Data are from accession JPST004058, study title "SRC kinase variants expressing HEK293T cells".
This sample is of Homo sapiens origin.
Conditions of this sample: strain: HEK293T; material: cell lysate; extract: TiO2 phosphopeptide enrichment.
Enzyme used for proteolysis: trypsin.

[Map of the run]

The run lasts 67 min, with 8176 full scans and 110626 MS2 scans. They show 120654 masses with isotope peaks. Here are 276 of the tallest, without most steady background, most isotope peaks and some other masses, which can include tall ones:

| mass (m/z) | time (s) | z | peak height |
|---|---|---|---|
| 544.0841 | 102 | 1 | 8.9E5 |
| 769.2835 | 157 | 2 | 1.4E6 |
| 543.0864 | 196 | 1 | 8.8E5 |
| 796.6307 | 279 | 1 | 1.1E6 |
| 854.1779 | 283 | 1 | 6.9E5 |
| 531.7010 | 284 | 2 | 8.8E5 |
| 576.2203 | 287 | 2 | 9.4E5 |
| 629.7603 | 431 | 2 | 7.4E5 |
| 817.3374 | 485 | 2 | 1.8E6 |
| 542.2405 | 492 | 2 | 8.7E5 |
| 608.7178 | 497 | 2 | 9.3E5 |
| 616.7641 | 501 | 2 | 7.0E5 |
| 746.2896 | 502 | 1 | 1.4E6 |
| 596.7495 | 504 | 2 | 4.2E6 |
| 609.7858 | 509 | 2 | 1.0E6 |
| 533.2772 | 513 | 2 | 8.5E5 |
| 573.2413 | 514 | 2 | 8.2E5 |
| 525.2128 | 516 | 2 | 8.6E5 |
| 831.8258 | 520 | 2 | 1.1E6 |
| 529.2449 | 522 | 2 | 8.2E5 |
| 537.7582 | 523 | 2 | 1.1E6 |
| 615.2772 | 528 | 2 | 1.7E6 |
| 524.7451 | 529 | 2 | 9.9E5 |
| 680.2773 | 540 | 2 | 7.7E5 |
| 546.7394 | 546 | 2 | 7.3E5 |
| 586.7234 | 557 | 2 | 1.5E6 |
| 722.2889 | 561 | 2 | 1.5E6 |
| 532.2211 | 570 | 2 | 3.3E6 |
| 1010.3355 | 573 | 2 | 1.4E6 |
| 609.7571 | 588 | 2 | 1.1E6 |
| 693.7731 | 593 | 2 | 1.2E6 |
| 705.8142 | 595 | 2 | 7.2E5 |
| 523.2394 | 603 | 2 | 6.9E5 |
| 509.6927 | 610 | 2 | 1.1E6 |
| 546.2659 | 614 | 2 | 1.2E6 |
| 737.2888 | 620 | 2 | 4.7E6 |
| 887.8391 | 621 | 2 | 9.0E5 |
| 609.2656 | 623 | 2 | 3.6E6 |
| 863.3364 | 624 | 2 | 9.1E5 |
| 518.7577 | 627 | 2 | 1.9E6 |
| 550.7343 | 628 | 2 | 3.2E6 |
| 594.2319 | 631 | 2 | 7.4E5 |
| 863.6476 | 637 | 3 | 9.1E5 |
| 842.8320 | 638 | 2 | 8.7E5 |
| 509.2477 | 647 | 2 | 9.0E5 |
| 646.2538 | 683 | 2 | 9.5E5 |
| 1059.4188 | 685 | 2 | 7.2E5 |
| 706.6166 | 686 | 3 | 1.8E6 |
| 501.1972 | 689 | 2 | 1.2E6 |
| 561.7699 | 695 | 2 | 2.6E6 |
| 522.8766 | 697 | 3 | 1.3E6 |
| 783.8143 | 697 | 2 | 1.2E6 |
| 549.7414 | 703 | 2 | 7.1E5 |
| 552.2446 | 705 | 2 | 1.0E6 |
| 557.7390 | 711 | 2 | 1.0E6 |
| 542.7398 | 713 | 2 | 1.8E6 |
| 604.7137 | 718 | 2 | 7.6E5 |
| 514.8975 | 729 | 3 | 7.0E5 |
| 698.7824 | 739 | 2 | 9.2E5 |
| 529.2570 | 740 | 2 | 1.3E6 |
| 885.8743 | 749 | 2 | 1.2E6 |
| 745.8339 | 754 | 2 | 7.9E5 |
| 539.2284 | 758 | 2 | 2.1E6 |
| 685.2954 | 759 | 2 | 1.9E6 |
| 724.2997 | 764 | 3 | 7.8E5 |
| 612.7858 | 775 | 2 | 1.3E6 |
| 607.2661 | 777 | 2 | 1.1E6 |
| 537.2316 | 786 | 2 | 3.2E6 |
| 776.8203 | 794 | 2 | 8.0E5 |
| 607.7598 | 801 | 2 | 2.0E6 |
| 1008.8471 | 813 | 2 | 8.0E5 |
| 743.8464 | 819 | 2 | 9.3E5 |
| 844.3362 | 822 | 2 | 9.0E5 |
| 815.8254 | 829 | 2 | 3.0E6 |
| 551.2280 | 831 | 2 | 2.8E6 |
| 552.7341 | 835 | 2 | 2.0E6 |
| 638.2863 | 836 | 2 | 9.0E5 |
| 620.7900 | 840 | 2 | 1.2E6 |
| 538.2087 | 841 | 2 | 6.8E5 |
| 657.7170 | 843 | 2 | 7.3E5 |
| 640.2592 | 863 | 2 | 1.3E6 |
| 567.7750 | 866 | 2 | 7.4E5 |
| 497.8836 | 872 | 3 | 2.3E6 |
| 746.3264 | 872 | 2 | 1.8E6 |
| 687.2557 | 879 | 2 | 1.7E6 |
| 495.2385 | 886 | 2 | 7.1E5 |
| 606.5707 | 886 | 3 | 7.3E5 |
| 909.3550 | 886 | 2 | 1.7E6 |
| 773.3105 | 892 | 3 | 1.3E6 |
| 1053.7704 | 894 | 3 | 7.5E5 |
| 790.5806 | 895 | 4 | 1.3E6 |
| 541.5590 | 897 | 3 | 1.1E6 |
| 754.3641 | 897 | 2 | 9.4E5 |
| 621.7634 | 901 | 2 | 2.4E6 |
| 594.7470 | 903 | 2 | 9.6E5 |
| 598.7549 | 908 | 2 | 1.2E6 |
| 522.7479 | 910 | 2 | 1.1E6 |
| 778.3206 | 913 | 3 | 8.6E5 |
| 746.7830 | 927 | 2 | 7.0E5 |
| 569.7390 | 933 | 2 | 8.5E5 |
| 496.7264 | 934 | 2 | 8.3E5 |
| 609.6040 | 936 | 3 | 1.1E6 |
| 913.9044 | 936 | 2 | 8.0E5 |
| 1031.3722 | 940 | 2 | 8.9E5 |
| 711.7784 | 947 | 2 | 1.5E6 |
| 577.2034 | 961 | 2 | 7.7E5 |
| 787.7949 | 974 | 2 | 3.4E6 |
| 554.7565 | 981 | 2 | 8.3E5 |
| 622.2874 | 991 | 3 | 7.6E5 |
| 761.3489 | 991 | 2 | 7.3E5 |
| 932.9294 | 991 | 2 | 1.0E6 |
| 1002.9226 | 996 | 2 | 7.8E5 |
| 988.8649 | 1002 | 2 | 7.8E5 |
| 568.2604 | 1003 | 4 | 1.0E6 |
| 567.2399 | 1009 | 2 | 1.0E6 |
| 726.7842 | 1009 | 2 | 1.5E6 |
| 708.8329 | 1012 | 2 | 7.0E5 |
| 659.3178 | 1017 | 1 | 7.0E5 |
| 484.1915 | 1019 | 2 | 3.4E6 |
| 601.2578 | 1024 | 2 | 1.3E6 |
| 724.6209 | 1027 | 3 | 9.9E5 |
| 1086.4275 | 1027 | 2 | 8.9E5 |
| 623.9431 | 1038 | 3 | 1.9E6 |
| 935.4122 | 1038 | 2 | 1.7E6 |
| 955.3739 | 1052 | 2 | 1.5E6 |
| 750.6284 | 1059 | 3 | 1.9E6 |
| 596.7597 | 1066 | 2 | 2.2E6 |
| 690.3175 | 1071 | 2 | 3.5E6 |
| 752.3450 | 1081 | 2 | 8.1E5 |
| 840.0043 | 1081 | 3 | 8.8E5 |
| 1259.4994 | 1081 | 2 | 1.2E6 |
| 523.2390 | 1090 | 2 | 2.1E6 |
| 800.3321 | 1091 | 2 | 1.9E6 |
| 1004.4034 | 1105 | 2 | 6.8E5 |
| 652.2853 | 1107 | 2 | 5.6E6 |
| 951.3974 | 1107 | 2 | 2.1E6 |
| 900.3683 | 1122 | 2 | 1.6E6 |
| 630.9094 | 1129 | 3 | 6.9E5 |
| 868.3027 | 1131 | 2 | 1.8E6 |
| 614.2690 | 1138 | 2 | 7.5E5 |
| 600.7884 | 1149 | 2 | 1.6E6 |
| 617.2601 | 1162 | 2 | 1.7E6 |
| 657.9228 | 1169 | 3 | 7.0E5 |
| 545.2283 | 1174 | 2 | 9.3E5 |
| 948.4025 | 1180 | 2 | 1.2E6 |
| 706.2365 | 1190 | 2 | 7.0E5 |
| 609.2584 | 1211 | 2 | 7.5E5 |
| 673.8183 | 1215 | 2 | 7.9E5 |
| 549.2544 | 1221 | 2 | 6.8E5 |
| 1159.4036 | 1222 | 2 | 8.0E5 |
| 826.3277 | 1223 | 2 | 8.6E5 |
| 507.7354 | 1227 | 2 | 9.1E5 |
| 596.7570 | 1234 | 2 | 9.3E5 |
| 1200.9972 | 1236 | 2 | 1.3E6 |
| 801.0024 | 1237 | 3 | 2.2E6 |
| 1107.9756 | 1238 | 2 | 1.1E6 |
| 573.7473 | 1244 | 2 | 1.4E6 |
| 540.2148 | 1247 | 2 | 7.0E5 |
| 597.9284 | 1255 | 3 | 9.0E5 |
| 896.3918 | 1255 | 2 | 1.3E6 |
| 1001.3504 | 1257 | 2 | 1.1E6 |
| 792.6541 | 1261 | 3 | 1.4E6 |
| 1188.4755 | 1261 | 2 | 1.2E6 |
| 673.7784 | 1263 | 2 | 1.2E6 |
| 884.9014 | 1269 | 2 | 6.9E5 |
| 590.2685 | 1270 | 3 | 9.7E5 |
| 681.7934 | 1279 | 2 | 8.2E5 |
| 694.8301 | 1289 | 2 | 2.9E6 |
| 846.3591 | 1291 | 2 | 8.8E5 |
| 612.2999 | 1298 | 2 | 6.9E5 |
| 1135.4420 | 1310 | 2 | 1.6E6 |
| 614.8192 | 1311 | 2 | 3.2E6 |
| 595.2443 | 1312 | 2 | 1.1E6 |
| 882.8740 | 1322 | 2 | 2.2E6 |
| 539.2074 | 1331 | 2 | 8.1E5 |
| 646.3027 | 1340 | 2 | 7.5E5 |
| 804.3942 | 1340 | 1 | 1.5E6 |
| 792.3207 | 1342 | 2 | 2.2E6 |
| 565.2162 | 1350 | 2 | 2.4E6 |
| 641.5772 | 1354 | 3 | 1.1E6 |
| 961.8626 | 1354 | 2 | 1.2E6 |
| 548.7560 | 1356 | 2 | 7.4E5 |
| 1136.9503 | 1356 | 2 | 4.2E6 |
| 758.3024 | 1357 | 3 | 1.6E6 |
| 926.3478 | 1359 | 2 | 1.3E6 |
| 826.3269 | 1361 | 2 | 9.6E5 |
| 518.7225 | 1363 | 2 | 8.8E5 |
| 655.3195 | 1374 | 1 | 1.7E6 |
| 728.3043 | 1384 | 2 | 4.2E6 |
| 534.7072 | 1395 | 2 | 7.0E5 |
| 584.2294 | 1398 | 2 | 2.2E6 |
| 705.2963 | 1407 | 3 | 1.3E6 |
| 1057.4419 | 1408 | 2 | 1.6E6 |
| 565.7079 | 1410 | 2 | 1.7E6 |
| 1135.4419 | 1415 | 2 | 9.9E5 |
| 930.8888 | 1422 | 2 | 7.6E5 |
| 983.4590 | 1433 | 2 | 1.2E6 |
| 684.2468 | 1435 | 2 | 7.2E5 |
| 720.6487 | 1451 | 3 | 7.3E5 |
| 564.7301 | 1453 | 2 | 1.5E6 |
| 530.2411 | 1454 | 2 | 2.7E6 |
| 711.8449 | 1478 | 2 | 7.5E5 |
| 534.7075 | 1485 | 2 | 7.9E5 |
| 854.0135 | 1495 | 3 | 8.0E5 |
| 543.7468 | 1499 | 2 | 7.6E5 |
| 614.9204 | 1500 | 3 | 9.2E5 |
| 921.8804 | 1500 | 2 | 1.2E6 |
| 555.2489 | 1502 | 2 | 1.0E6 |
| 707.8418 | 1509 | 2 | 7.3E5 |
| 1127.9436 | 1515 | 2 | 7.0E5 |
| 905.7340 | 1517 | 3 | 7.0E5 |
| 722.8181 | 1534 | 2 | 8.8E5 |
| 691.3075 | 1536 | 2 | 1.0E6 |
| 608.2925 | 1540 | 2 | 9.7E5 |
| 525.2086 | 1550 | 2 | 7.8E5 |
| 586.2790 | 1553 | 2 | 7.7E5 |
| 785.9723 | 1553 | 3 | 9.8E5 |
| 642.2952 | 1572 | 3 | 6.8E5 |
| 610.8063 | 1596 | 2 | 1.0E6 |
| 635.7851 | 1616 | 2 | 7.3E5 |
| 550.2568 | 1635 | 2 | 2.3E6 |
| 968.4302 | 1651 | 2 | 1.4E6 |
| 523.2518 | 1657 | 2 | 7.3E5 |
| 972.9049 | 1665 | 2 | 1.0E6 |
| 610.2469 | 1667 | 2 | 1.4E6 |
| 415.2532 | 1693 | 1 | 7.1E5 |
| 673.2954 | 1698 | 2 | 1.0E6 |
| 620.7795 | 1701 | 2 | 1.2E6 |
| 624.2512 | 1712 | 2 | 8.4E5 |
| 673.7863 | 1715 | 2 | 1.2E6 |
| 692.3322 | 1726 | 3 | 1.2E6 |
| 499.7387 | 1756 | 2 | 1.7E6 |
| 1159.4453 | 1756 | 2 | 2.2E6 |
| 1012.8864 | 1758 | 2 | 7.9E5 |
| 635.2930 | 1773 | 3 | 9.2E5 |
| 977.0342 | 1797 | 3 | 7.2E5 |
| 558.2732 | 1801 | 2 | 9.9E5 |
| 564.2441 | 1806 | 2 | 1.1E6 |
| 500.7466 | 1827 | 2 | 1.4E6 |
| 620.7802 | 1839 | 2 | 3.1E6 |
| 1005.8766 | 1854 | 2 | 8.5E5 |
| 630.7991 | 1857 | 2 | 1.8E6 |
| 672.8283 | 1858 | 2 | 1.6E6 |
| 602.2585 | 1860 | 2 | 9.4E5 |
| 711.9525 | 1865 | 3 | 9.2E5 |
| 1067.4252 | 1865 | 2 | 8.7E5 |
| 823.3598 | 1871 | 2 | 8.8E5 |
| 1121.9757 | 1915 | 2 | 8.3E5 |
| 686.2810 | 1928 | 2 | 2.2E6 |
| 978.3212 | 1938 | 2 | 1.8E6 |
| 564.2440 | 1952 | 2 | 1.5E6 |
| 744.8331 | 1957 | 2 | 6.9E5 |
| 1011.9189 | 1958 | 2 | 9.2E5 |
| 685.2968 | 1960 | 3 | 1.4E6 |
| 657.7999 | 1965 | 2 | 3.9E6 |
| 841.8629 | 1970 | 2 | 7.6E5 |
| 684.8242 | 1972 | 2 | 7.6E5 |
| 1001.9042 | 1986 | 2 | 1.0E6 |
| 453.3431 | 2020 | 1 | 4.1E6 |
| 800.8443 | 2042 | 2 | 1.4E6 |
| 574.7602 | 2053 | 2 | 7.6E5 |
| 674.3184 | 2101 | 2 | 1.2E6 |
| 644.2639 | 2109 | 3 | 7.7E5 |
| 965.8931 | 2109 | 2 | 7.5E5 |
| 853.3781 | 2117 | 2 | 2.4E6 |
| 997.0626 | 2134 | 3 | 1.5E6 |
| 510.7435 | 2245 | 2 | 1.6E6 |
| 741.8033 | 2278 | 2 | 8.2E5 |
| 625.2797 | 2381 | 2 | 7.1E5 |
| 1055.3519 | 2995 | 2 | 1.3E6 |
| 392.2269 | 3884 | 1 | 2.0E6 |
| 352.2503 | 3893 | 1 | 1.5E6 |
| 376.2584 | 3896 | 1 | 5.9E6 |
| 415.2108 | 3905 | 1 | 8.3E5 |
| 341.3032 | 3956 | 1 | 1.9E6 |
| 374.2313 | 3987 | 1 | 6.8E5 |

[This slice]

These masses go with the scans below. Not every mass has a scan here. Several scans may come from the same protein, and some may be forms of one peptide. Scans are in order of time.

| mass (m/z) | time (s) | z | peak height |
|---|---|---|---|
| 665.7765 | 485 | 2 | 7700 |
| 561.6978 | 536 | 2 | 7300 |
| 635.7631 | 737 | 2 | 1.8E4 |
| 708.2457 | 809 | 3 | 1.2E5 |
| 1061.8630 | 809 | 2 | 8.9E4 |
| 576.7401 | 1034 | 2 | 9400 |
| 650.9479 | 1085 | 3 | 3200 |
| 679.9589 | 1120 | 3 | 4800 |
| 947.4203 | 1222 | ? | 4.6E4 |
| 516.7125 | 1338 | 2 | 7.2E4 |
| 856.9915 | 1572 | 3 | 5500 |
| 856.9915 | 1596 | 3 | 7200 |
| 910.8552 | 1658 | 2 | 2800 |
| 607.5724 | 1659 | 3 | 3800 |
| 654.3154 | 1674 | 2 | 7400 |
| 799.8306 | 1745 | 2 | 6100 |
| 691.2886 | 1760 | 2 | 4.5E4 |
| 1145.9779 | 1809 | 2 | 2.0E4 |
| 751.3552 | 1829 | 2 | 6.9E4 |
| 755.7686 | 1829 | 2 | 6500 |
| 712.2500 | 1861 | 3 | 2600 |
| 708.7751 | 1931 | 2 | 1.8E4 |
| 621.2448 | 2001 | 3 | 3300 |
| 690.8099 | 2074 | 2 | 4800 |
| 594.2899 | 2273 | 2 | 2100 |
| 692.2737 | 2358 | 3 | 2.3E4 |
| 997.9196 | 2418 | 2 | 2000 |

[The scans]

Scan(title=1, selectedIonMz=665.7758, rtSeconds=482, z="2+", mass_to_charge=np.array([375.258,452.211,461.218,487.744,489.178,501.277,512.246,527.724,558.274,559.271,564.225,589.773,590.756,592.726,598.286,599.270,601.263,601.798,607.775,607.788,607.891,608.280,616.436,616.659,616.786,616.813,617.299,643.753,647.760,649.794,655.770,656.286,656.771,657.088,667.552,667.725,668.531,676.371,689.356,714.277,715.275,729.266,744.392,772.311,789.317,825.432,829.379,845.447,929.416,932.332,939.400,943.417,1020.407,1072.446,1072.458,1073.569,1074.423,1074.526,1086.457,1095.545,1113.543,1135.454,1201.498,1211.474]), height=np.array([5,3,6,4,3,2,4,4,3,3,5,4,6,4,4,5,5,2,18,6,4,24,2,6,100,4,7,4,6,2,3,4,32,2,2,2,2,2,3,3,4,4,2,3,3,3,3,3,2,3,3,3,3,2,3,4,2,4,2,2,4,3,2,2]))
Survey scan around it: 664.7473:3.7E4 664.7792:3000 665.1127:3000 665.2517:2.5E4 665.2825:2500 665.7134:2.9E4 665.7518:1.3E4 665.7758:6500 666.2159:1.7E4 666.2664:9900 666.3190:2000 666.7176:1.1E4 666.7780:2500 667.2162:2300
Labelled peaks: 487.744 [y9-H3PO4^2]; 489.178 [b4]; 527.724 [y9-H2O^2]; 559.271 [y5-H3PO4]; 592.726 [b10^2]; 599.270 [b5-H2O]; 601.263 [y10^2]; 616.786 [precursor-H3PO4^2]; 656.286 [b6-H2O]; 656.771 [precursor-H2O^2]; 714.277 [y6]; 744.392 [y7-H3PO4]; 772.311 [b7-NH3]; 789.317 [b7]; 845.447 [y8-H3PO4]; 943.417 [y8]; 1072.458 [y9]; 1086.457 [b10-H3PO4]; 1201.498 [y10]
Peptide call: EEETKGDS[+79.9663]VEK - very strong
Source protein: Zinc finger CCCH domain-containing protein 14 (ZC3H14, Q6PJT7)

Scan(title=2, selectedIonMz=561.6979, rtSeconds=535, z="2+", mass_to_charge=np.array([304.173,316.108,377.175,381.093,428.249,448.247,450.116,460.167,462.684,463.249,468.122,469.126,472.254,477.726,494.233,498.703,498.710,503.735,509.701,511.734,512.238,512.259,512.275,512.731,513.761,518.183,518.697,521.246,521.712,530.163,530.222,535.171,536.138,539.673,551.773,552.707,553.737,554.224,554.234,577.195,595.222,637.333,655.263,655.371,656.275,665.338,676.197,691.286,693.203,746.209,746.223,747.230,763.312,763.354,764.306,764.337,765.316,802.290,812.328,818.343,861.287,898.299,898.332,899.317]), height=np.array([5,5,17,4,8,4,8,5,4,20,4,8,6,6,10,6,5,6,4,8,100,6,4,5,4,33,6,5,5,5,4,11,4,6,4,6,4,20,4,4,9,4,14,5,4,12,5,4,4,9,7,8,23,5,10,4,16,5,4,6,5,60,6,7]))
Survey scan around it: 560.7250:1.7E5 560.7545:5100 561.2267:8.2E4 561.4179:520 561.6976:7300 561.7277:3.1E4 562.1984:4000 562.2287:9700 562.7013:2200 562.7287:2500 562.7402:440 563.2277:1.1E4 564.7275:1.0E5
Labelled peaks: 377.175 [y3]; 450.116 [b3-H2O]; 468.122 [b3]; 518.183 [y7^2]; 655.263 [y5]; 746.223 [b5]; 898.299 [y6]
Peptide call: SHY[+79.9663]YDSDR - very strong
Source protein: Histone-lysine N-methyltransferase SETD2 (SETD2, Q9BYW2)

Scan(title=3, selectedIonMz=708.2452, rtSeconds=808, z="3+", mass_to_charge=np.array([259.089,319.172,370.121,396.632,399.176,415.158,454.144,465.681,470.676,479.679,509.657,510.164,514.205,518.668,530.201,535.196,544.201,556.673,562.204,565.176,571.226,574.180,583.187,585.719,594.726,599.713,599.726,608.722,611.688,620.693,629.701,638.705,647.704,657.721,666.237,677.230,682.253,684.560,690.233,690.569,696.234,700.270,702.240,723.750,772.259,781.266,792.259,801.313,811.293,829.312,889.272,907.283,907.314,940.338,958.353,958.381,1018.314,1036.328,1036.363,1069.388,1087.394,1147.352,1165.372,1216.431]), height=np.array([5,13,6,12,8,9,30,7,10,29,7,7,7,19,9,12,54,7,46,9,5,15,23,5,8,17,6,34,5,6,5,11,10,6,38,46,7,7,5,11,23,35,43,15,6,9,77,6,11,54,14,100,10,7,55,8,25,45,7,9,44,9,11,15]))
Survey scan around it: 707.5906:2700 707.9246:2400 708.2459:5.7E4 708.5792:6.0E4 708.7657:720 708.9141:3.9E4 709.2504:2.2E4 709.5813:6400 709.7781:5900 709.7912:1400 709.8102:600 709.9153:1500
Labelled peaks: 319.172 [y3]; 396.632 [y6^2]; 399.176 [b3]; 415.158 [b7^2]; 454.144 [y7^2]; 470.676 [b8-H2O^2]; 479.679 [b8^2]; 509.657 [y8-H2O^2]; 510.164 [y8-H2O^2 iso1]; 514.205 [b4]; 518.668 [y8^2]; 535.196 [b9-H2O^2]; 544.201 [b9^2]; 562.204 [y4]; 571.226 [b5]; 574.180 [y9-H2O^2]; 583.187 [y9^2]; 599.713 [b10-H2O^2]; 608.722 [b10^2]; 638.705 [y10-H2O^2]; 647.704 [y10^2]; 657.721 [b11-NH3^2]; 666.237 [b11^2]; 677.230 [y5]; 682.253 [b6-H2O]; 700.270 [b6]; 702.240 [precursor-H2O^3]; 723.750 [b12^2]; 772.259 [b13-H2O^2]; 781.266 [b13^2]; 792.259 [y6]; 801.313 [a7]; 811.293 [b7-H2O]; 829.312 [b7]; 889.272 [y7-H2O]; 907.283 [y7]; 940.338 [b8-H2O]; 958.353 [b8]; 1018.314 [y8-H2O]; 1036.328 [y8]; 1069.388 [b9-H2O]; 1087.394 [b9]; 1147.352 [y9-H2O]; 1165.372 [y9]; 1216.431 [b10]
Peptide call: FNHDGEEEEEDDDY[+79.9663]GSR - very strong
Source protein: Zinc finger CCCH domain-containing protein 14 (ZC3H14, Q6PJT7)

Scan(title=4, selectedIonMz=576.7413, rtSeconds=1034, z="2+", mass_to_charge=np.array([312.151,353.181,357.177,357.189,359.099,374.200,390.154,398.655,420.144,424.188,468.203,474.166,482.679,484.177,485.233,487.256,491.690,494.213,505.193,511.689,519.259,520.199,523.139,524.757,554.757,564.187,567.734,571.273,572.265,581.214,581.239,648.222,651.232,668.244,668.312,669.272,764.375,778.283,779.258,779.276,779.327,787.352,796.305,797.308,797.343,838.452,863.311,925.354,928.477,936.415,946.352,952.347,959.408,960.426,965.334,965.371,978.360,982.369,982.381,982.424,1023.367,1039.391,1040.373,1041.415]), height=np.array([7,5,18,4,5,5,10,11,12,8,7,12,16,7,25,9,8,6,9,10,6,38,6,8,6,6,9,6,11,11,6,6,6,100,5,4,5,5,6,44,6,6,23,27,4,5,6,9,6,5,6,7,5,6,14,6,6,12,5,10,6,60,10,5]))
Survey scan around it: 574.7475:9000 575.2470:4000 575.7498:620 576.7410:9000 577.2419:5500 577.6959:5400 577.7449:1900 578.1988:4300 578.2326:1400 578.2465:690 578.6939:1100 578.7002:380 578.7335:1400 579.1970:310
Labelled peaks: 357.177 [b4]; 398.655 [y5^2]; 468.203 [b5-NH3]; 482.679 [y7-H2O^2]; 485.233 [b5]; 491.690 [y7^2]; 511.689 [y8-NH3^2]; 520.199 [y8^2]; 564.187 [y3-NH3]; 567.734 [precursor-H2O^2]; 572.265 [b6]; 581.214 [y3]; 668.244 [y4]; 778.283 [y5-H2O]; 779.276 [y5-NH3]; 796.305 [y5]; 925.354 [y6]; 965.334 [y7-NH3]; 978.360 [b8]; 982.369 [y7]; 1039.391 [y8]
Peptide call: LGGEQSY[+79.9663]YR - weak; alternatively LGGEQSYY[+79.9663]R - weak
Source protein: Forkhead box protein C1 (FOXC1, Q12948)

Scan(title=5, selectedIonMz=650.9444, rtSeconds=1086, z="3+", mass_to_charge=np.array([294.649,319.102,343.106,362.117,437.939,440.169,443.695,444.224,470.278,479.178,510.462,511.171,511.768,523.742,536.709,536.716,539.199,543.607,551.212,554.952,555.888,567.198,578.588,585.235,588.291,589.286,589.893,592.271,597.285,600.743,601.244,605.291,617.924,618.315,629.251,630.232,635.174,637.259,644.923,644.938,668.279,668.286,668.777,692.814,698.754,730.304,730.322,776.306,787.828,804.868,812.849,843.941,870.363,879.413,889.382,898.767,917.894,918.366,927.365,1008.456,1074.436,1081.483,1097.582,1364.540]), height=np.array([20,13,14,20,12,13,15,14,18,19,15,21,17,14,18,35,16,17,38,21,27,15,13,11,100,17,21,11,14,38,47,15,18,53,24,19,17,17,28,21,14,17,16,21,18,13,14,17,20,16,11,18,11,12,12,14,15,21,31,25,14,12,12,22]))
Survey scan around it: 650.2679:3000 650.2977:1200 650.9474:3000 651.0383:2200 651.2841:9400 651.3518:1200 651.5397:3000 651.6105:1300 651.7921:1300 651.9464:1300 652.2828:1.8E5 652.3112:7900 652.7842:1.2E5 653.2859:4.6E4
Labelled peaks: 294.649 [y6^2]; 343.106 [b2]; 536.716 [b9^2]; 539.199 [a4]; 567.198 [b4]; 588.291 [y6]; 600.743 [b10^2]; 601.244 [b10^2 iso1]; 617.924 [y16^3]; 644.938 [precursor-H2O^3]; 787.828 [b14^2]; 804.868 [y15^2]; 879.413 [y8]; 1008.456 [y9]
Peptide call: VY[+79.9663]SHPAHAEQYPGGMAR - moderate
Source protein: Forkhead box protein C1 (FOXC1, Q12948), if the peptide is right

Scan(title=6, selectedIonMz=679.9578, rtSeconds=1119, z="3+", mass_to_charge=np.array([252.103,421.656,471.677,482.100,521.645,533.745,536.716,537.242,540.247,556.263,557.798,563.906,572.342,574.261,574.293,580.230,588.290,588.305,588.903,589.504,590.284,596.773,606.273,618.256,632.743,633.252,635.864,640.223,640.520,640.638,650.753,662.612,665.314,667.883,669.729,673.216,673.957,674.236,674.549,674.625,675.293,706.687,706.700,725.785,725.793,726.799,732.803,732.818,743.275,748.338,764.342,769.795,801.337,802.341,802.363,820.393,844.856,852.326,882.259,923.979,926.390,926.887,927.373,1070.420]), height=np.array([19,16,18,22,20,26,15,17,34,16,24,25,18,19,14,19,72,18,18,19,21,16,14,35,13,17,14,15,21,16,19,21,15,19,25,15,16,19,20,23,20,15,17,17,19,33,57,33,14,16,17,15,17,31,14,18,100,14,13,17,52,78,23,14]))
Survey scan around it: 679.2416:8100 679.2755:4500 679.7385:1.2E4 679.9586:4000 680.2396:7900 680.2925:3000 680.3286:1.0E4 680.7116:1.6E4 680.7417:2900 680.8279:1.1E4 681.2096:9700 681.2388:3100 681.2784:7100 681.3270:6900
Labelled peaks: 471.677 [y8-NH3^2]; 540.247 [b10^2]; 574.261 [b5]; 580.230 [y10^2]; 588.290 [y6]; 673.957 [precursor-H2O^3]; 725.793 [b12^2]; 732.803 [y13^2]; 801.337 [y14^2]; 844.856 [y15^2]; 926.390 [y16^2]; 926.887 [y16^2 iso1]; 1070.420 [y9-H2O]
Peptide call: SVYSHPAHAEQY[+79.9663]PGGMAR - strong
Source protein: Forkhead box protein C1 (FOXC1, Q12948)

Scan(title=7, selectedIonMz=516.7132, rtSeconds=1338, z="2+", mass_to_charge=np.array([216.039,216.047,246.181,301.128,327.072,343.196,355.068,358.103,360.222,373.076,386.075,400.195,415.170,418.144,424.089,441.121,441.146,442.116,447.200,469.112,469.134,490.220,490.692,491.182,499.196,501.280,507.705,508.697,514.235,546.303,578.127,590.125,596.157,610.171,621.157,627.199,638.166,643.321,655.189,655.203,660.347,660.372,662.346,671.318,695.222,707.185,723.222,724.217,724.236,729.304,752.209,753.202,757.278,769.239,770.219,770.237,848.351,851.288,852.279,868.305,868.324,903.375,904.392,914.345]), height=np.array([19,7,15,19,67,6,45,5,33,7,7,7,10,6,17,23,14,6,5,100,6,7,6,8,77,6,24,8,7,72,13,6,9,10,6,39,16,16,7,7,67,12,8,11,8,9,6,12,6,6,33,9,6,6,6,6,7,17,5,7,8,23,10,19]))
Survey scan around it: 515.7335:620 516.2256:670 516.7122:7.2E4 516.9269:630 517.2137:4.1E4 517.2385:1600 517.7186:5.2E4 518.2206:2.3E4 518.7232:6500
Labelled peaks: 246.181 [y2]; 301.128 [int. NW]; 343.196 [y3-NH3]; 355.068 [b2-H2O]; 360.222 [y3]; 373.076 [b2]; 400.195 [int. WNV]; 415.170 [int. NWN]; 469.112 [b3-H2O]; 507.705 [precursor-H2O^2]; 546.303 [y4]; 643.321 [y5-NH3]; 655.189 [b4-H2O]; 660.347 [y5]; 769.239 [b5-H2O]; 770.219 [b5-NH3]; 868.305 [b6-H2O]; 903.375 [y6]
Peptide call: EY[+79.9663]NWNVK - very strong
Source protein: RNA polymerase II-associated factor 1 homolog (PAF1, Q8N7H5)

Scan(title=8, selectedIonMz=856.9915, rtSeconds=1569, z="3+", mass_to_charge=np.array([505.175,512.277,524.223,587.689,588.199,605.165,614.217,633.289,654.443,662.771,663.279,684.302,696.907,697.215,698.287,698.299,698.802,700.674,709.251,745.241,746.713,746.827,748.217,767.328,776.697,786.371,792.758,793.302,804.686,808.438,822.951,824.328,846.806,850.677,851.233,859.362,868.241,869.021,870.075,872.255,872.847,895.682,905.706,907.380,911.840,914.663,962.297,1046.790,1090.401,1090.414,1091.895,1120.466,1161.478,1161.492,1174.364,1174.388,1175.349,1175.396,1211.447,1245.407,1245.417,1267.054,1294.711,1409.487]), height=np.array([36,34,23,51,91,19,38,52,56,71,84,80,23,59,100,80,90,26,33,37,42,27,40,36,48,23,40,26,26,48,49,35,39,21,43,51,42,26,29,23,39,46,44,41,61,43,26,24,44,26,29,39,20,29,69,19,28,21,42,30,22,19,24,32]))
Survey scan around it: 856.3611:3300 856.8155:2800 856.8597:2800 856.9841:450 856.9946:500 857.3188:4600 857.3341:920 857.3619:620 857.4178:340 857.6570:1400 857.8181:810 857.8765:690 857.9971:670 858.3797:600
Labelled peaks: 505.175 [y3]; 587.689 [y8^2]; 662.771 [b10^2]; 698.299 [b11^2]; 698.802 [b11^2 iso1]; 746.827 [b12^2]; 786.371 [b6]; 824.328 [precursor-H3PO4^3]; 962.297 [y6]; 1090.414 [b17^2]; 1161.478 [b9]; 1174.364 [y8]; 1245.407 [y9]
Peptide call: KRDQEEEMDYAPDDVY[+79.9663]DY[+79.9663]K - strong
Source protein: RNA polymerase II-associated factor 1 homolog (PAF1, Q8N7H5)

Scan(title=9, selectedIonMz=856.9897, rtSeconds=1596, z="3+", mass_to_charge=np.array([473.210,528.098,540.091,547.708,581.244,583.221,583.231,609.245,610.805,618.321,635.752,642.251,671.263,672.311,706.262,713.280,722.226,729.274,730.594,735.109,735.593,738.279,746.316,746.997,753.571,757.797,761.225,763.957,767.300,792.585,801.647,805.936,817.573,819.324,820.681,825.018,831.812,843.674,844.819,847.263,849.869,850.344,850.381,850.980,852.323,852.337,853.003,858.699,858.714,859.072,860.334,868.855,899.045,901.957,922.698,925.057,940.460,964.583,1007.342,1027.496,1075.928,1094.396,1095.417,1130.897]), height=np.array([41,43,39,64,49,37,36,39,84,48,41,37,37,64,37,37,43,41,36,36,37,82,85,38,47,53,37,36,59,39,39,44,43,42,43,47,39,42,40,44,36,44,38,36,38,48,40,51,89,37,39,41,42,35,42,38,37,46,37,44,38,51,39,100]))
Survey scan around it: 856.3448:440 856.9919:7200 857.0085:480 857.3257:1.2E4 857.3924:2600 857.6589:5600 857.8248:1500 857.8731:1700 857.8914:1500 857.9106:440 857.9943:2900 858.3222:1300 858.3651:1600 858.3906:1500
Labelled peaks: 547.708 [y8^2]; 581.244 [b9^2]; 583.231 [y9^2]; 729.274 [b11-H2O^2]; 738.279 [b11^2]; 767.300 [y5]; 850.980 [precursor-H2O^3]; 1094.396 [y8]
Peptide call: KRDQEEEMDY[+79.9663]APDDVY[+79.9663]DYK - very weak; alternatively KRDQEEEMDY[+79.9663]APDDVYDY[+79.9663]K - very weak
Source protein: RNA polymerase II-associated factor 1 homolog (PAF1, Q8N7H5), if the peptide is right

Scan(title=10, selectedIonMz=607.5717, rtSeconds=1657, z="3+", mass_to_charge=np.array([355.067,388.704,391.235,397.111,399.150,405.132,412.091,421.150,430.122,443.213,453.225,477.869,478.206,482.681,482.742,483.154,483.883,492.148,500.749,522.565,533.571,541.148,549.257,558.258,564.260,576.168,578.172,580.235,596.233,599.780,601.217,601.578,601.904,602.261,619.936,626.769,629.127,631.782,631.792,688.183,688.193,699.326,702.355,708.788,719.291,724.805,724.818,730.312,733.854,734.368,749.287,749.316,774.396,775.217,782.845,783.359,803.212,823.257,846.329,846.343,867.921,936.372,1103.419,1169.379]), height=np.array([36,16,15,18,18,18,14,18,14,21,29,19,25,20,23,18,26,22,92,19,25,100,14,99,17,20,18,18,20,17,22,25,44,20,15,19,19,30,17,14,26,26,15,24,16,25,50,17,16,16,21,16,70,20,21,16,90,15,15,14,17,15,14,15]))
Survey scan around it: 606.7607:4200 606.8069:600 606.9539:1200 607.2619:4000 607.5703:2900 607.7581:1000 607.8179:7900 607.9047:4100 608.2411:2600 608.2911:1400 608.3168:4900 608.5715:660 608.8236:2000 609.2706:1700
Labelled peaks: 355.067 [b2-H2O]; 399.150 [int. DPEG]; 443.213 [y8-H2O^2]; 500.749 [y9^2]; 541.148 [b3-H2O]; 549.257 [y10-H2O^2]; 558.258 [y10^2]; 599.780 [y11-CH4SO^2]; 601.578 [precursor-H2O^3]; 601.904 [precursor-NH3^3]; 631.782 [y11^2]; 688.183 [b4-H2O]; 724.818 [y12^2]; 774.396 [y7]; 803.212 [b5-H2O]; 846.329 [y13^2]; 1169.379 [b9-CH4SO]
Peptide call: EY[+79.9663]WM[+15.9949]DPEGEMKPGR - strong
Source protein: Activated RNA polymerase II transcriptional coactivator p15 (SUB1, P53999)

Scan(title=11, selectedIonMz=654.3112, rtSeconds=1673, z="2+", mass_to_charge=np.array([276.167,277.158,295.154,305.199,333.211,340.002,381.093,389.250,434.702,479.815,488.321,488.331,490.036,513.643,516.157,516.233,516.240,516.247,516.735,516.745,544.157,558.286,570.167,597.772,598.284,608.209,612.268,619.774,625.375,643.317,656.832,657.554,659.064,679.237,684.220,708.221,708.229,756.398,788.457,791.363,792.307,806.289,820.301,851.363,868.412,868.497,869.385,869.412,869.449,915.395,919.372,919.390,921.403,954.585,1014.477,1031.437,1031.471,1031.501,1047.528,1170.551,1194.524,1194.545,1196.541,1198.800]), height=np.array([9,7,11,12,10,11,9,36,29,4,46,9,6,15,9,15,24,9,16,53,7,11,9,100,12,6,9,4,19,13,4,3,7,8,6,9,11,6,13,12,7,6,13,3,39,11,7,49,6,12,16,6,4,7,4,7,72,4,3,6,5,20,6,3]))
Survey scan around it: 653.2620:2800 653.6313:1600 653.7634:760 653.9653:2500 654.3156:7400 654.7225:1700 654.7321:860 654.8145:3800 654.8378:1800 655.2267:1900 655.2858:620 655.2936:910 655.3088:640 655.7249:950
Labelled peaks: 276.167 [y2]; 277.158 [b2]; 381.093 [int. Y[+79.9663]H]; 389.250 [y3]; 434.702 [y6^2]; 488.321 [y4]; 516.240 [y7^2]; 516.735 [b7^2]; 544.157 [int. YY[+79.9663]H]; 570.167 [int. YYY[+79.9663]]; 597.772 [y8^2]; 625.375 [y5]; 792.307 [a5]; 820.301 [b5]; 868.412 [y6]; 919.372 [b6]; 1031.471 [y7]; 1194.524 [y8]
Peptide call: IYYY[+79.9663]HVITR - very strong
Source protein: Histone-lysine N-methyltransferase SETD2 (SETD2, Q9BYW2)

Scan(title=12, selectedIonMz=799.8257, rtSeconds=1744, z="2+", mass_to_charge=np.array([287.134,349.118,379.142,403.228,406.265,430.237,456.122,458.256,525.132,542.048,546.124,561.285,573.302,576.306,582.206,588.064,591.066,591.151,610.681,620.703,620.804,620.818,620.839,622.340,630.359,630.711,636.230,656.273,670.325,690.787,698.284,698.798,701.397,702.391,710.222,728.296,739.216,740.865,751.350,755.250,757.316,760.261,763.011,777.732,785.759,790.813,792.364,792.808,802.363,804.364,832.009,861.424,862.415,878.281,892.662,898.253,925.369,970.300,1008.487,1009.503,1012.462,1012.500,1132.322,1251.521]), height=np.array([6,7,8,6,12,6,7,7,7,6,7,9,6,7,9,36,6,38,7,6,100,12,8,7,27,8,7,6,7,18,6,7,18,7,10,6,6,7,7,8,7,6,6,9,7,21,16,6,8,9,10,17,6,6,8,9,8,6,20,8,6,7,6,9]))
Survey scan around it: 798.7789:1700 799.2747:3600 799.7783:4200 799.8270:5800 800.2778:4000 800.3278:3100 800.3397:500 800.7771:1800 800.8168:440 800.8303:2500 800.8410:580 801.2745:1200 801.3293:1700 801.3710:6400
Labelled peaks: 379.142 [int. FC[+57.0215]A]; 403.228 [y3]; 591.151 [b4]; 630.359 [y5]; 690.787 [y10^2]; 701.397 [y6]; 790.813 [precursor-H2O^2]; 861.424 [y7]; 898.253 [b6]; 1008.487 [y8]; 1251.521 [y9]
Peptide call: SMEY[+79.9663]FC[+57.0215]AQVQQK - very strong
Source protein: Isoform 3 of CLIP-associating protein 2 (CLASP2, O75122-3)

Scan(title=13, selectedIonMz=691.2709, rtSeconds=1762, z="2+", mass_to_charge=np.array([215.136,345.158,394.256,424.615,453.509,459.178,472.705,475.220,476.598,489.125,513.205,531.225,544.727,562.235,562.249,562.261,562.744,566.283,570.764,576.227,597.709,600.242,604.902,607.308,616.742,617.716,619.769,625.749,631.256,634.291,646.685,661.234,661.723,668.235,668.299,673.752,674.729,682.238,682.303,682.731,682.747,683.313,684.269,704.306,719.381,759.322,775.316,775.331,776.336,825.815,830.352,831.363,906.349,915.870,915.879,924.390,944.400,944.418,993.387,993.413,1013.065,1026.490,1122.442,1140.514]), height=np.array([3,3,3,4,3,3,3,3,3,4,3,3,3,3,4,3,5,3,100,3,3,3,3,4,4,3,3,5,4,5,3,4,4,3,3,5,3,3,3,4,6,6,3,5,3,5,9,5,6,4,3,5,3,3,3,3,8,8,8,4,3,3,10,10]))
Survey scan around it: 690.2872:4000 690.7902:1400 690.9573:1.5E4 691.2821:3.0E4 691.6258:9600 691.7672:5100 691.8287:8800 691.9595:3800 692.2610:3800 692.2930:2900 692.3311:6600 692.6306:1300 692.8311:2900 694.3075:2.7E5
Labelled peaks: 576.227 [y3]; 616.742 [y9-H2O^2]; 625.749 [y9^2]; 661.234 [b6-NH3]; 682.747 [precursor-NH3^2]; 775.316 [y5]; 906.349 [y6]; 993.387 [y7]; 1122.442 [y8]
Peptide call: MQESMAQY[+79.9663]WK - strong
Source protein: GPN-loop GTPase 1 (GPN1, Q9HCN4)

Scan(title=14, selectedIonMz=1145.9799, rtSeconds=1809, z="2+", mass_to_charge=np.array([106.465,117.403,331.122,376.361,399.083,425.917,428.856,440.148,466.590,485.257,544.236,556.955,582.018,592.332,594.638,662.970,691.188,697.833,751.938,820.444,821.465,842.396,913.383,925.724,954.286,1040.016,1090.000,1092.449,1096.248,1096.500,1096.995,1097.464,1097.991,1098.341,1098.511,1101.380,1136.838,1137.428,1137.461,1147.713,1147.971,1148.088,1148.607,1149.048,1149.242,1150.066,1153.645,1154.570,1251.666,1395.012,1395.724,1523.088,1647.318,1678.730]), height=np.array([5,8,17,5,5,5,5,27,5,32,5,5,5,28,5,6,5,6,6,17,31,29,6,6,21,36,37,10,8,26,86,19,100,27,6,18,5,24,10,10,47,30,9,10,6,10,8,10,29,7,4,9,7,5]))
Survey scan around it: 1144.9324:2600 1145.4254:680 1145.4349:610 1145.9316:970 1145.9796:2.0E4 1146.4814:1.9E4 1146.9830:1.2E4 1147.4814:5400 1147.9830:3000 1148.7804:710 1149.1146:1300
Labelled peaks: -
Peptide call: none found

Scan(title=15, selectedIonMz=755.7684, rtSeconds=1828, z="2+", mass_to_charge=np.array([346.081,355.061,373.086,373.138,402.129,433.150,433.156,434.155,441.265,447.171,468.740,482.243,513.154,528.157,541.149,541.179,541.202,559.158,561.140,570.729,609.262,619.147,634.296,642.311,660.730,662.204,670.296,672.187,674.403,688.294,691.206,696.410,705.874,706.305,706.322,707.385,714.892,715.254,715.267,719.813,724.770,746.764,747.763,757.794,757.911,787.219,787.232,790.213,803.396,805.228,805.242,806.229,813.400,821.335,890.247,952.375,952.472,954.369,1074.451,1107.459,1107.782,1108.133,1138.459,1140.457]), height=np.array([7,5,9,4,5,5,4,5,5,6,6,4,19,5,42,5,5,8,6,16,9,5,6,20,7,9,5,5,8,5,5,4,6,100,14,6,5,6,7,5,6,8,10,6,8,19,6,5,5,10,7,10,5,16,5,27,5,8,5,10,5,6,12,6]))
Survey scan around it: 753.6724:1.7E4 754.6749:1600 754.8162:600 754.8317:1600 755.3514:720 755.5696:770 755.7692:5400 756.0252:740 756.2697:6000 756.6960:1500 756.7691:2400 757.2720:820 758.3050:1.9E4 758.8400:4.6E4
Labelled peaks: 373.086 [b2]; 433.156 [int. WMD]; 541.149 [b3-H2O]; 559.158 [b3]; 609.262 [y5]; 642.311 [y6-CH4SO]; 672.187 [b4-H2O]; 688.294 [y6-H2O]; 706.305 [y6]; 746.764 [precursor-H2O^2]; 787.219 [b5-H2O]; 805.228 [b5]; 806.229 [b5 iso1]; 821.335 [y7]; 952.375 [y8]; 1074.451 [y9-CH4SO]; 1138.459 [y9]
Peptide call: EY[+79.9663]WMDPEGEM[+15.9949]K - very strong
Source protein: Activated RNA polymerase II transcriptional coactivator p15 (SUB1, P53999)

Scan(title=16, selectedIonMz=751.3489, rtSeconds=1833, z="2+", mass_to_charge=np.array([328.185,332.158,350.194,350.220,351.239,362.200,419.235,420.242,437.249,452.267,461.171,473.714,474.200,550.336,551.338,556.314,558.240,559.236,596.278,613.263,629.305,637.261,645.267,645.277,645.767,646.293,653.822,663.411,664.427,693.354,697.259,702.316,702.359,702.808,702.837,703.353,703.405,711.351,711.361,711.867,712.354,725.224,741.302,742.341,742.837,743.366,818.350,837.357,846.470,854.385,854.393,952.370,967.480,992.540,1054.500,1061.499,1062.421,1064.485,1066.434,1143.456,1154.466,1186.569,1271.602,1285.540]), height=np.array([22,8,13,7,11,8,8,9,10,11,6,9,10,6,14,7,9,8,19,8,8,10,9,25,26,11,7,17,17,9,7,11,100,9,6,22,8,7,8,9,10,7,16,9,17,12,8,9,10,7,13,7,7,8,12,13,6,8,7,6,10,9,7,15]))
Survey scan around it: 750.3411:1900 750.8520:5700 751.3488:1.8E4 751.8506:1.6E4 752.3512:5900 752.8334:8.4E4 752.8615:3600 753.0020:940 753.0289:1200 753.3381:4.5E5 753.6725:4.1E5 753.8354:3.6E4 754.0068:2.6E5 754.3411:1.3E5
Labelled peaks: 350.220 [b3]; 419.235 [b4-H2O]; 437.249 [b4]; 461.171 [y3]; 550.336 [b5]; 558.240 [y4]; 596.278 [y10-H3PO4^2]; 629.305 [b11-H3PO4^2]; 645.267 [y10^2]; 663.411 [b6]; 702.359 [precursor-H3PO4^2]; 725.224 [y5]; 741.302 [y6-H3PO4]; 742.341 [precursor-H2O^2]; 742.837 [precursor-NH3^2]; 846.470 [b8-H3PO4]; 854.385 [y7-H3PO4]; 952.370 [y7]; 967.480 [y8-H3PO4]; 1054.500 [y9-H3PO4]; 1186.569 [b10-H3PO4]
Peptide call: VIHSILNS[+79.9663]PY[+79.9663]AK - very strong
Source protein: Tubulin gamma-1 chain (TUBG1, P23258) (or a close relative)

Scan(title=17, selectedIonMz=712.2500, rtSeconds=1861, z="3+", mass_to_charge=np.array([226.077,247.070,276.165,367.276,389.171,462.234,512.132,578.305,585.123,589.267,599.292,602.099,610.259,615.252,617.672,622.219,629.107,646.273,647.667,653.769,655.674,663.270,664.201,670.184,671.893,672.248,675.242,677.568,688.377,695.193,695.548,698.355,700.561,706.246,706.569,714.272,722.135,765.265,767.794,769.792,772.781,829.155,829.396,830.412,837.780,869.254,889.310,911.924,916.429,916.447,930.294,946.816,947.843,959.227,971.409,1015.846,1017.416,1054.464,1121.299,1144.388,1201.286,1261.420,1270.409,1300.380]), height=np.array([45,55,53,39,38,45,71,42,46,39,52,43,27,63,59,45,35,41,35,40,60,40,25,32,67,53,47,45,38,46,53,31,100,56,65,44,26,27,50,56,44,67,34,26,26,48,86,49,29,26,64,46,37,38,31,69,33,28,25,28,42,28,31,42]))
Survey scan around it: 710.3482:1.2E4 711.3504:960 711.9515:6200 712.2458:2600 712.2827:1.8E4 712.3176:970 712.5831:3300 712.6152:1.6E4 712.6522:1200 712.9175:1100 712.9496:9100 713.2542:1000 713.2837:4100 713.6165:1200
Labelled peaks: 276.165 [y2]; 462.234 [y4]; 599.292 [y5]; 602.099 [int. DY[+79.9663]Y[+79.9663]]; 646.273 [y11^2]; 698.355 [y6]; 706.246 [precursor-H2O^3]; 706.569 [precursor-NH3^3]; 767.794 [y12^2]; 829.396 [y7]; 889.310 [y13^2]; 916.429 [y8]; 930.294 [b14^2]; 946.816 [y14^2]; 959.227 [b6]; 1201.286 [b8-H2O]
Peptide call: NQDY[+79.9663]Y[+79.9663]DMESMVHADTR - very strong
Source protein: a variant or close relative of Zinc finger CCCH domain-containing protein 14 (ZC3H14, Q6PJT7)

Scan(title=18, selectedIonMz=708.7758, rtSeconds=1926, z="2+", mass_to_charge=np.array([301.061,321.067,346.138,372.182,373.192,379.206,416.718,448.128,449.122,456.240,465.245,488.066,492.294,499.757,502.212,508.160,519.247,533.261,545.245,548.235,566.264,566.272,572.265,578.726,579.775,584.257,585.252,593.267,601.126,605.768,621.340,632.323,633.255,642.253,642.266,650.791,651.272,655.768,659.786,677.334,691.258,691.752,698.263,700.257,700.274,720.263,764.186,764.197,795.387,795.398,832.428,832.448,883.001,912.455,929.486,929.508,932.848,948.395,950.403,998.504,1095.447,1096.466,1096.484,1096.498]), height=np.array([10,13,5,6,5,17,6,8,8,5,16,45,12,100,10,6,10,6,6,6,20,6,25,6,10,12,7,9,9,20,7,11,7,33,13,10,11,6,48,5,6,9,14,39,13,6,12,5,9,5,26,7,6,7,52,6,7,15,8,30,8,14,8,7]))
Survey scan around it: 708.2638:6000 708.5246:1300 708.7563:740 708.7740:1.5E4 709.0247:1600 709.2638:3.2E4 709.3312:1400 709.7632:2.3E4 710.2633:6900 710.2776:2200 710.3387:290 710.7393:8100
Labelled peaks: 321.067 [b2]; 379.206 [y3]; 416.718 [y7^2]; 456.240 [y8-H2O^2]; 465.245 [y8^2]; 488.066 [b3]; 492.294 [y4]; 499.757 [y9-H3PO4^2]; 579.775 [y10-H3PO4^2]; 621.340 [y5]; 659.786 [precursor-H3PO4^2]; 700.257 [precursor-NH3^2]; 832.428 [y7]; 912.455 [y8-NH3]; 929.486 [y8]; 998.504 [y9-H3PO4]; 1096.484 [y9]
Peptide call: C[+57.0215]C[+57.0215]S[+79.9663]PPNELGFR - very strong
Source protein: Histone-lysine N-methyltransferase SETD2 (SETD2, Q9BYW2)

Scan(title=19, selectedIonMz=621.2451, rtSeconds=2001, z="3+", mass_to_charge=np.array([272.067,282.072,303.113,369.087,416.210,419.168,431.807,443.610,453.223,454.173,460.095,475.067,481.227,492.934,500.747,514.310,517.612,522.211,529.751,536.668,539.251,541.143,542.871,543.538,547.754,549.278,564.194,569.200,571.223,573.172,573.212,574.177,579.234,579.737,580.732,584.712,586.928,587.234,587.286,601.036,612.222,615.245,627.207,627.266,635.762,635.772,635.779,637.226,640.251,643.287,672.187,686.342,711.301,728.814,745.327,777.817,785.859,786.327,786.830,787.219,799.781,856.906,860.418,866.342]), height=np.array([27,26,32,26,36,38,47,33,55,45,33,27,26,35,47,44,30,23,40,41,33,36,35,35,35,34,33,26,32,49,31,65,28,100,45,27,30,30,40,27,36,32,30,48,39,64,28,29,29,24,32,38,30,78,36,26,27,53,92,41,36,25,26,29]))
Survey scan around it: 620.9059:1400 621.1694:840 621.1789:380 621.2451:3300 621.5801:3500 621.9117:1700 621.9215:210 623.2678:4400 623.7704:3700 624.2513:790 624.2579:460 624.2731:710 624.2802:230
Labelled peaks: 272.067 [b2-H2O]; 419.168 [y3-NH3]; 522.211 [y7^2]; 549.278 [y4]; 573.172 [b4-H2O]; 574.177 [b4-H2O iso1]; 579.234 [y8^2]; 579.737 [y8^2 iso1]; 627.266 [y9-NH3^2]; 635.772 [y9^2]; 686.342 [y5]; 728.814 [y10^2]; 777.817 [y11-NH3^2]; 786.327 [y11^2]; 786.830 [y11^2 iso1]; 866.342 [y12^2]
Peptide call: EC[+57.0215]DWLNNY[+79.9663]HLTC[+57.0215]R selected as M+1 - very strong
Source protein: Xaa-Pro aminopeptidase 1 (XPNPEP1, Q9NQW7)

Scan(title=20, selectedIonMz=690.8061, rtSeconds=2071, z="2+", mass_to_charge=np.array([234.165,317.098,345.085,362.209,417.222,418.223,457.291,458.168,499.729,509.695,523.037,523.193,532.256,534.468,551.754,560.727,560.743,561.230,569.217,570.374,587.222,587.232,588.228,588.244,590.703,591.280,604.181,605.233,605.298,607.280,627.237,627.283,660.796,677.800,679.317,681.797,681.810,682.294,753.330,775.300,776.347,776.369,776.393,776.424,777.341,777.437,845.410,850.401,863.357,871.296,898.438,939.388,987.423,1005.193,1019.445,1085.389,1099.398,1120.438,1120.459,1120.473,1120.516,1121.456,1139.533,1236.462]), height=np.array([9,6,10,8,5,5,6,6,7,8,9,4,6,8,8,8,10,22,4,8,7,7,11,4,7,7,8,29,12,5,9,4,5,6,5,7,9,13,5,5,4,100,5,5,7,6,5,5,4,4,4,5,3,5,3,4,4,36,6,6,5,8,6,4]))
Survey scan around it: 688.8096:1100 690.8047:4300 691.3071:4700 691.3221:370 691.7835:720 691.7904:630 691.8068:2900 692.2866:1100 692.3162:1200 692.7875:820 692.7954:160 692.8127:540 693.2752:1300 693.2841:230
Labelled peaks: 362.209 [b3]; 417.222 [y3]; 458.168 [int. ITY[+79.9663]]; 532.256 [y4]; 560.727 [y8^2]; 587.222 [b4-H2O]; 605.233 [b4]; 679.317 [y5]; 681.797 [precursor-H2O^2]; 682.294 [precursor-NH3^2]; 776.369 [y6]; 1120.438 [y8]
Peptide call: FITY[+79.9663]PFDQNR - very strong
Source protein: RNA polymerase II-associated factor 1 homolog (PAF1, Q8N7H5)

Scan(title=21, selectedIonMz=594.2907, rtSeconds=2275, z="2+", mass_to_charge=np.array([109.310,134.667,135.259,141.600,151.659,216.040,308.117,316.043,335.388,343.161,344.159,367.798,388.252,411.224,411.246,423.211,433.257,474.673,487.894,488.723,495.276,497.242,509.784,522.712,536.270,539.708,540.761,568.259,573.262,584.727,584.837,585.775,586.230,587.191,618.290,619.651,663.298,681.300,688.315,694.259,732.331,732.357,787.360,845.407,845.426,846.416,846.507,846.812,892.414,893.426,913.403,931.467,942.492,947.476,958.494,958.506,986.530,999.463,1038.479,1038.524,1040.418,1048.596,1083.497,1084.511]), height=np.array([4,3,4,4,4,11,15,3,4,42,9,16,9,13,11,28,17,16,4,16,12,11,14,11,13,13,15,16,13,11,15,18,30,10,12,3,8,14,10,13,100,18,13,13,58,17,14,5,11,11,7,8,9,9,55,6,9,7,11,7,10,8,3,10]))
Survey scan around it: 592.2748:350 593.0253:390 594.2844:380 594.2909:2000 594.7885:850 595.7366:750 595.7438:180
Labelled peaks: 216.040 [Imm-Y(ph)]; 343.161 [b3]; 388.252 [y3]; 423.211 [y6^2]; 585.775 [precursor-NH3^2]; 586.230 [int. TY[+79.9663]LQ]; 732.331 [y5]; 913.403 [b7]; 958.506 [y7]
Peptide call: NDLITY[+79.9663]LQK - strong
Source protein: E3 ubiquitin-protein ligase HECTD1 (HECTD1, Q9ULT8)

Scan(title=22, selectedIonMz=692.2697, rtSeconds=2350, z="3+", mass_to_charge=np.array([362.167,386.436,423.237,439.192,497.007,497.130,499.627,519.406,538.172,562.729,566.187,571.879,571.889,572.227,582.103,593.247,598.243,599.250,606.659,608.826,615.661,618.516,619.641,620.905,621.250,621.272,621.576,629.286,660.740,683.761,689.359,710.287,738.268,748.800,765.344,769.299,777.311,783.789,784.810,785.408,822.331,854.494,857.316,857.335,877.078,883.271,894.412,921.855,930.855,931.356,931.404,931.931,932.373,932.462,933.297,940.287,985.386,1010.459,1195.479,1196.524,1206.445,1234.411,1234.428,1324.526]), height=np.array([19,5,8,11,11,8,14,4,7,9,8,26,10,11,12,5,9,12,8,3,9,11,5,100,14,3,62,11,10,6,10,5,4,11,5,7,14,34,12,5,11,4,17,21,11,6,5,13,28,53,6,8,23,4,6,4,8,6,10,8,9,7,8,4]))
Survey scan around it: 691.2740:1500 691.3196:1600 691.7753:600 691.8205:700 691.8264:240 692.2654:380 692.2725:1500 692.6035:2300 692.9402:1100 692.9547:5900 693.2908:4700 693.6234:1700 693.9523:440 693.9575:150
Labelled peaks: 362.167 [b3]; 562.729 [y8^2]; 571.879 [y12^3]; 598.243 [y9^2]; 620.905 [y13^3]; 765.344 [y5]; 783.789 [y11^2]; 857.316 [y12^2]; 921.855 [y13-H2O^2]; 930.855 [y13^2]; 931.356 [y13^2 iso1]; 1195.479 [y9]
Peptide call: DVFFY[+79.9663]QADDEHY[+79.9663]IPR - strong
Source protein: Tubulin gamma-1 chain (TUBG1, P23258) (or a close relative)

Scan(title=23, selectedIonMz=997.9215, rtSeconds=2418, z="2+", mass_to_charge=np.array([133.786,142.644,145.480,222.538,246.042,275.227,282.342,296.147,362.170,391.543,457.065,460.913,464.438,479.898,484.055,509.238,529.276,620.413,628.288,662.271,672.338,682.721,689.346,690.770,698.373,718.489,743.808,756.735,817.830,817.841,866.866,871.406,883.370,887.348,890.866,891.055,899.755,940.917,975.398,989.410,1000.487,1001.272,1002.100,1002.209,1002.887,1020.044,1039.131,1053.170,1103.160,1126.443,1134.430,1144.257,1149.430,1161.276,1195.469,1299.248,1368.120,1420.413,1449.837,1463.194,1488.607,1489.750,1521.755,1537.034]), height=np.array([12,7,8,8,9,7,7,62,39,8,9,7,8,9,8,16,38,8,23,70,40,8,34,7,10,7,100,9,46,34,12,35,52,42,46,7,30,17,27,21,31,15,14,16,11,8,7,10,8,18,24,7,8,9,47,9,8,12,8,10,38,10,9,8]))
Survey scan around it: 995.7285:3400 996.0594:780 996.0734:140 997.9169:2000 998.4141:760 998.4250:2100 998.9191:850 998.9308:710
Relative to scan 22, the neutral mass is about 79.96 Da lighter. Shared peaks include that scan's b3 and y9. Moved by the same mass, divided by the ion's charge: scan 22's y11^2 to 743.808, y13^2 to 890.866.
Labelled peaks: 362.170 [b3]; 509.238 [b4]; 628.288 [y4]; 662.271 [y10^2]; 743.808 [y11^2]; 871.406 [b7]; 890.866 [y13^2]; 989.410 [precursor-NH3^2]; 1195.469 [y9]
Peptide call: DVFFYQADDEHY[+79.9663]IPR - very strong
Source protein: Tubulin gamma-1 chain (TUBG1, P23258) (or a close relative)

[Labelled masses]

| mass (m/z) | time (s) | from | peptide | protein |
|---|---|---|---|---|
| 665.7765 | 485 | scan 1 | EEETKGDS[+79.9663]VEK | ZC3H14 |
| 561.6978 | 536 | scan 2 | SHY[+79.9663]YDSDR | SETD2 |
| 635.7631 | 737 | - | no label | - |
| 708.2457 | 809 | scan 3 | FNHDGEEEEEDDDY[+79.9663]GSR | ZC3H14 |
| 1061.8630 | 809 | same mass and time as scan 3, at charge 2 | FNHDGEEEEEDDDY[+79.9663]GSR | ZC3H14 |
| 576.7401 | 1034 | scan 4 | LGGEQSY[+79.9663]YR (site uncertain) | FOXC1 |
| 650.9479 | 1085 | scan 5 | VY[+79.9663]SHPAHAEQYPGGMAR (uncertain) | FOXC1, if the peptide is right |
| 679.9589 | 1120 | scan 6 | SVYSHPAHAEQY[+79.9663]PGGMAR | FOXC1 |
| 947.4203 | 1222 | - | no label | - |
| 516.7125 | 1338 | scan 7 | EY[+79.9663]NWNVK | PAF1 |
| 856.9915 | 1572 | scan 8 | KRDQEEEMDYAPDDVY[+79.9663]DY[+79.9663]K | PAF1 |
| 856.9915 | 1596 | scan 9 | KRDQEEEMDY[+79.9663]APDDVY[+79.9663]DYK (only a guess) | PAF1, if the peptide is right |
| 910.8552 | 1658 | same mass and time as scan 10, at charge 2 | EY[+79.9663]WM[+15.9949]DPEGEMKPGR | SUB1 |
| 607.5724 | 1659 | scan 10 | EY[+79.9663]WM[+15.9949]DPEGEMKPGR | SUB1 |
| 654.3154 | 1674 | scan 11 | IYYY[+79.9663]HVITR | SETD2 |
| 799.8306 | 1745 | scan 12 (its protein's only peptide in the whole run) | SMEY[+79.9663]FC[+57.0215]AQVQQK | CLASP2 (rests on one peptide) |
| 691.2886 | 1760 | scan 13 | MQESMAQY[+79.9663]WK | GPN1 |
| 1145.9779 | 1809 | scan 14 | no label | - |
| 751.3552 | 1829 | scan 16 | VIHSILNS[+79.9663]PY[+79.9663]AK | TUBG1 (or a close relative) |
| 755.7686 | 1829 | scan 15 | EY[+79.9663]WMDPEGEM[+15.9949]K | SUB1 |
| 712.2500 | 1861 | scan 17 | NQDY[+79.9663]Y[+79.9663]DMESMVHADTR | a variant or close relative of ZC3H14 |
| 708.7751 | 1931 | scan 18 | C[+57.0215]C[+57.0215]S[+79.9663]PPNELGFR | SETD2 |
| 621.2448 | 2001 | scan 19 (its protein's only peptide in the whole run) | EC[+57.0215]DWLNNY[+79.9663]HLTC[+57.0215]R selected as M+1 | XPNPEP1 (rests on one peptide) |
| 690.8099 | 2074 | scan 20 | FITY[+79.9663]PFDQNR | PAF1 |
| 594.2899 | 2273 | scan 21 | NDLITY[+79.9663]LQK | HECTD1 |
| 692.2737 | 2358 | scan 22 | DVFFY[+79.9663]QADDEHY[+79.9663]IPR | TUBG1 (or a close relative) |
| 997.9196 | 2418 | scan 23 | DVFFYQADDEHY[+79.9663]IPR | TUBG1 (or a close relative) |

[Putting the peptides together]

- Scans 1, 3 and 17: 3 peptides of Zinc finger CCCH domain-containing protein 14 (ZC3H14, Q6PJT7) or of its close relatives.
- Scans 2, 11 and 18: 3 peptides of Histone-lysine N-methyltransferase SETD2 (SETD2, Q9BYW2). These scans cover residues 425-432, 530-540 and 2405-2413 of its 2564 residues.
- Scans 4 and 6: 2 peptides of Forkhead box protein C1 (FOXC1, Q12948). These scans cover residues 19-27 and 45-62 of its 553 residues. Scan 5 may belong here too.
- Scans 7, 8 and 20: 3 peptides of RNA polymerase II-associated factor 1 homolog (PAF1, Q8N7H5). These scans cover residues 48-57, 272-290 and 294-300 of its 531 residues. Scan 9 may belong here too.
- Scans 10 and 15: 2 peptides of Activated RNA polymerase II transcriptional coactivator p15 (SUB1, P53999). These scans cover residues 87-100 of its 127 residues.
- Scans 16, 22 and 23: 2 peptides of Tubulin gamma-1 chain (TUBG1, P23258). These scans cover residues 49-63 and 73-84 of its 451 residues. Each could also come from a close relative.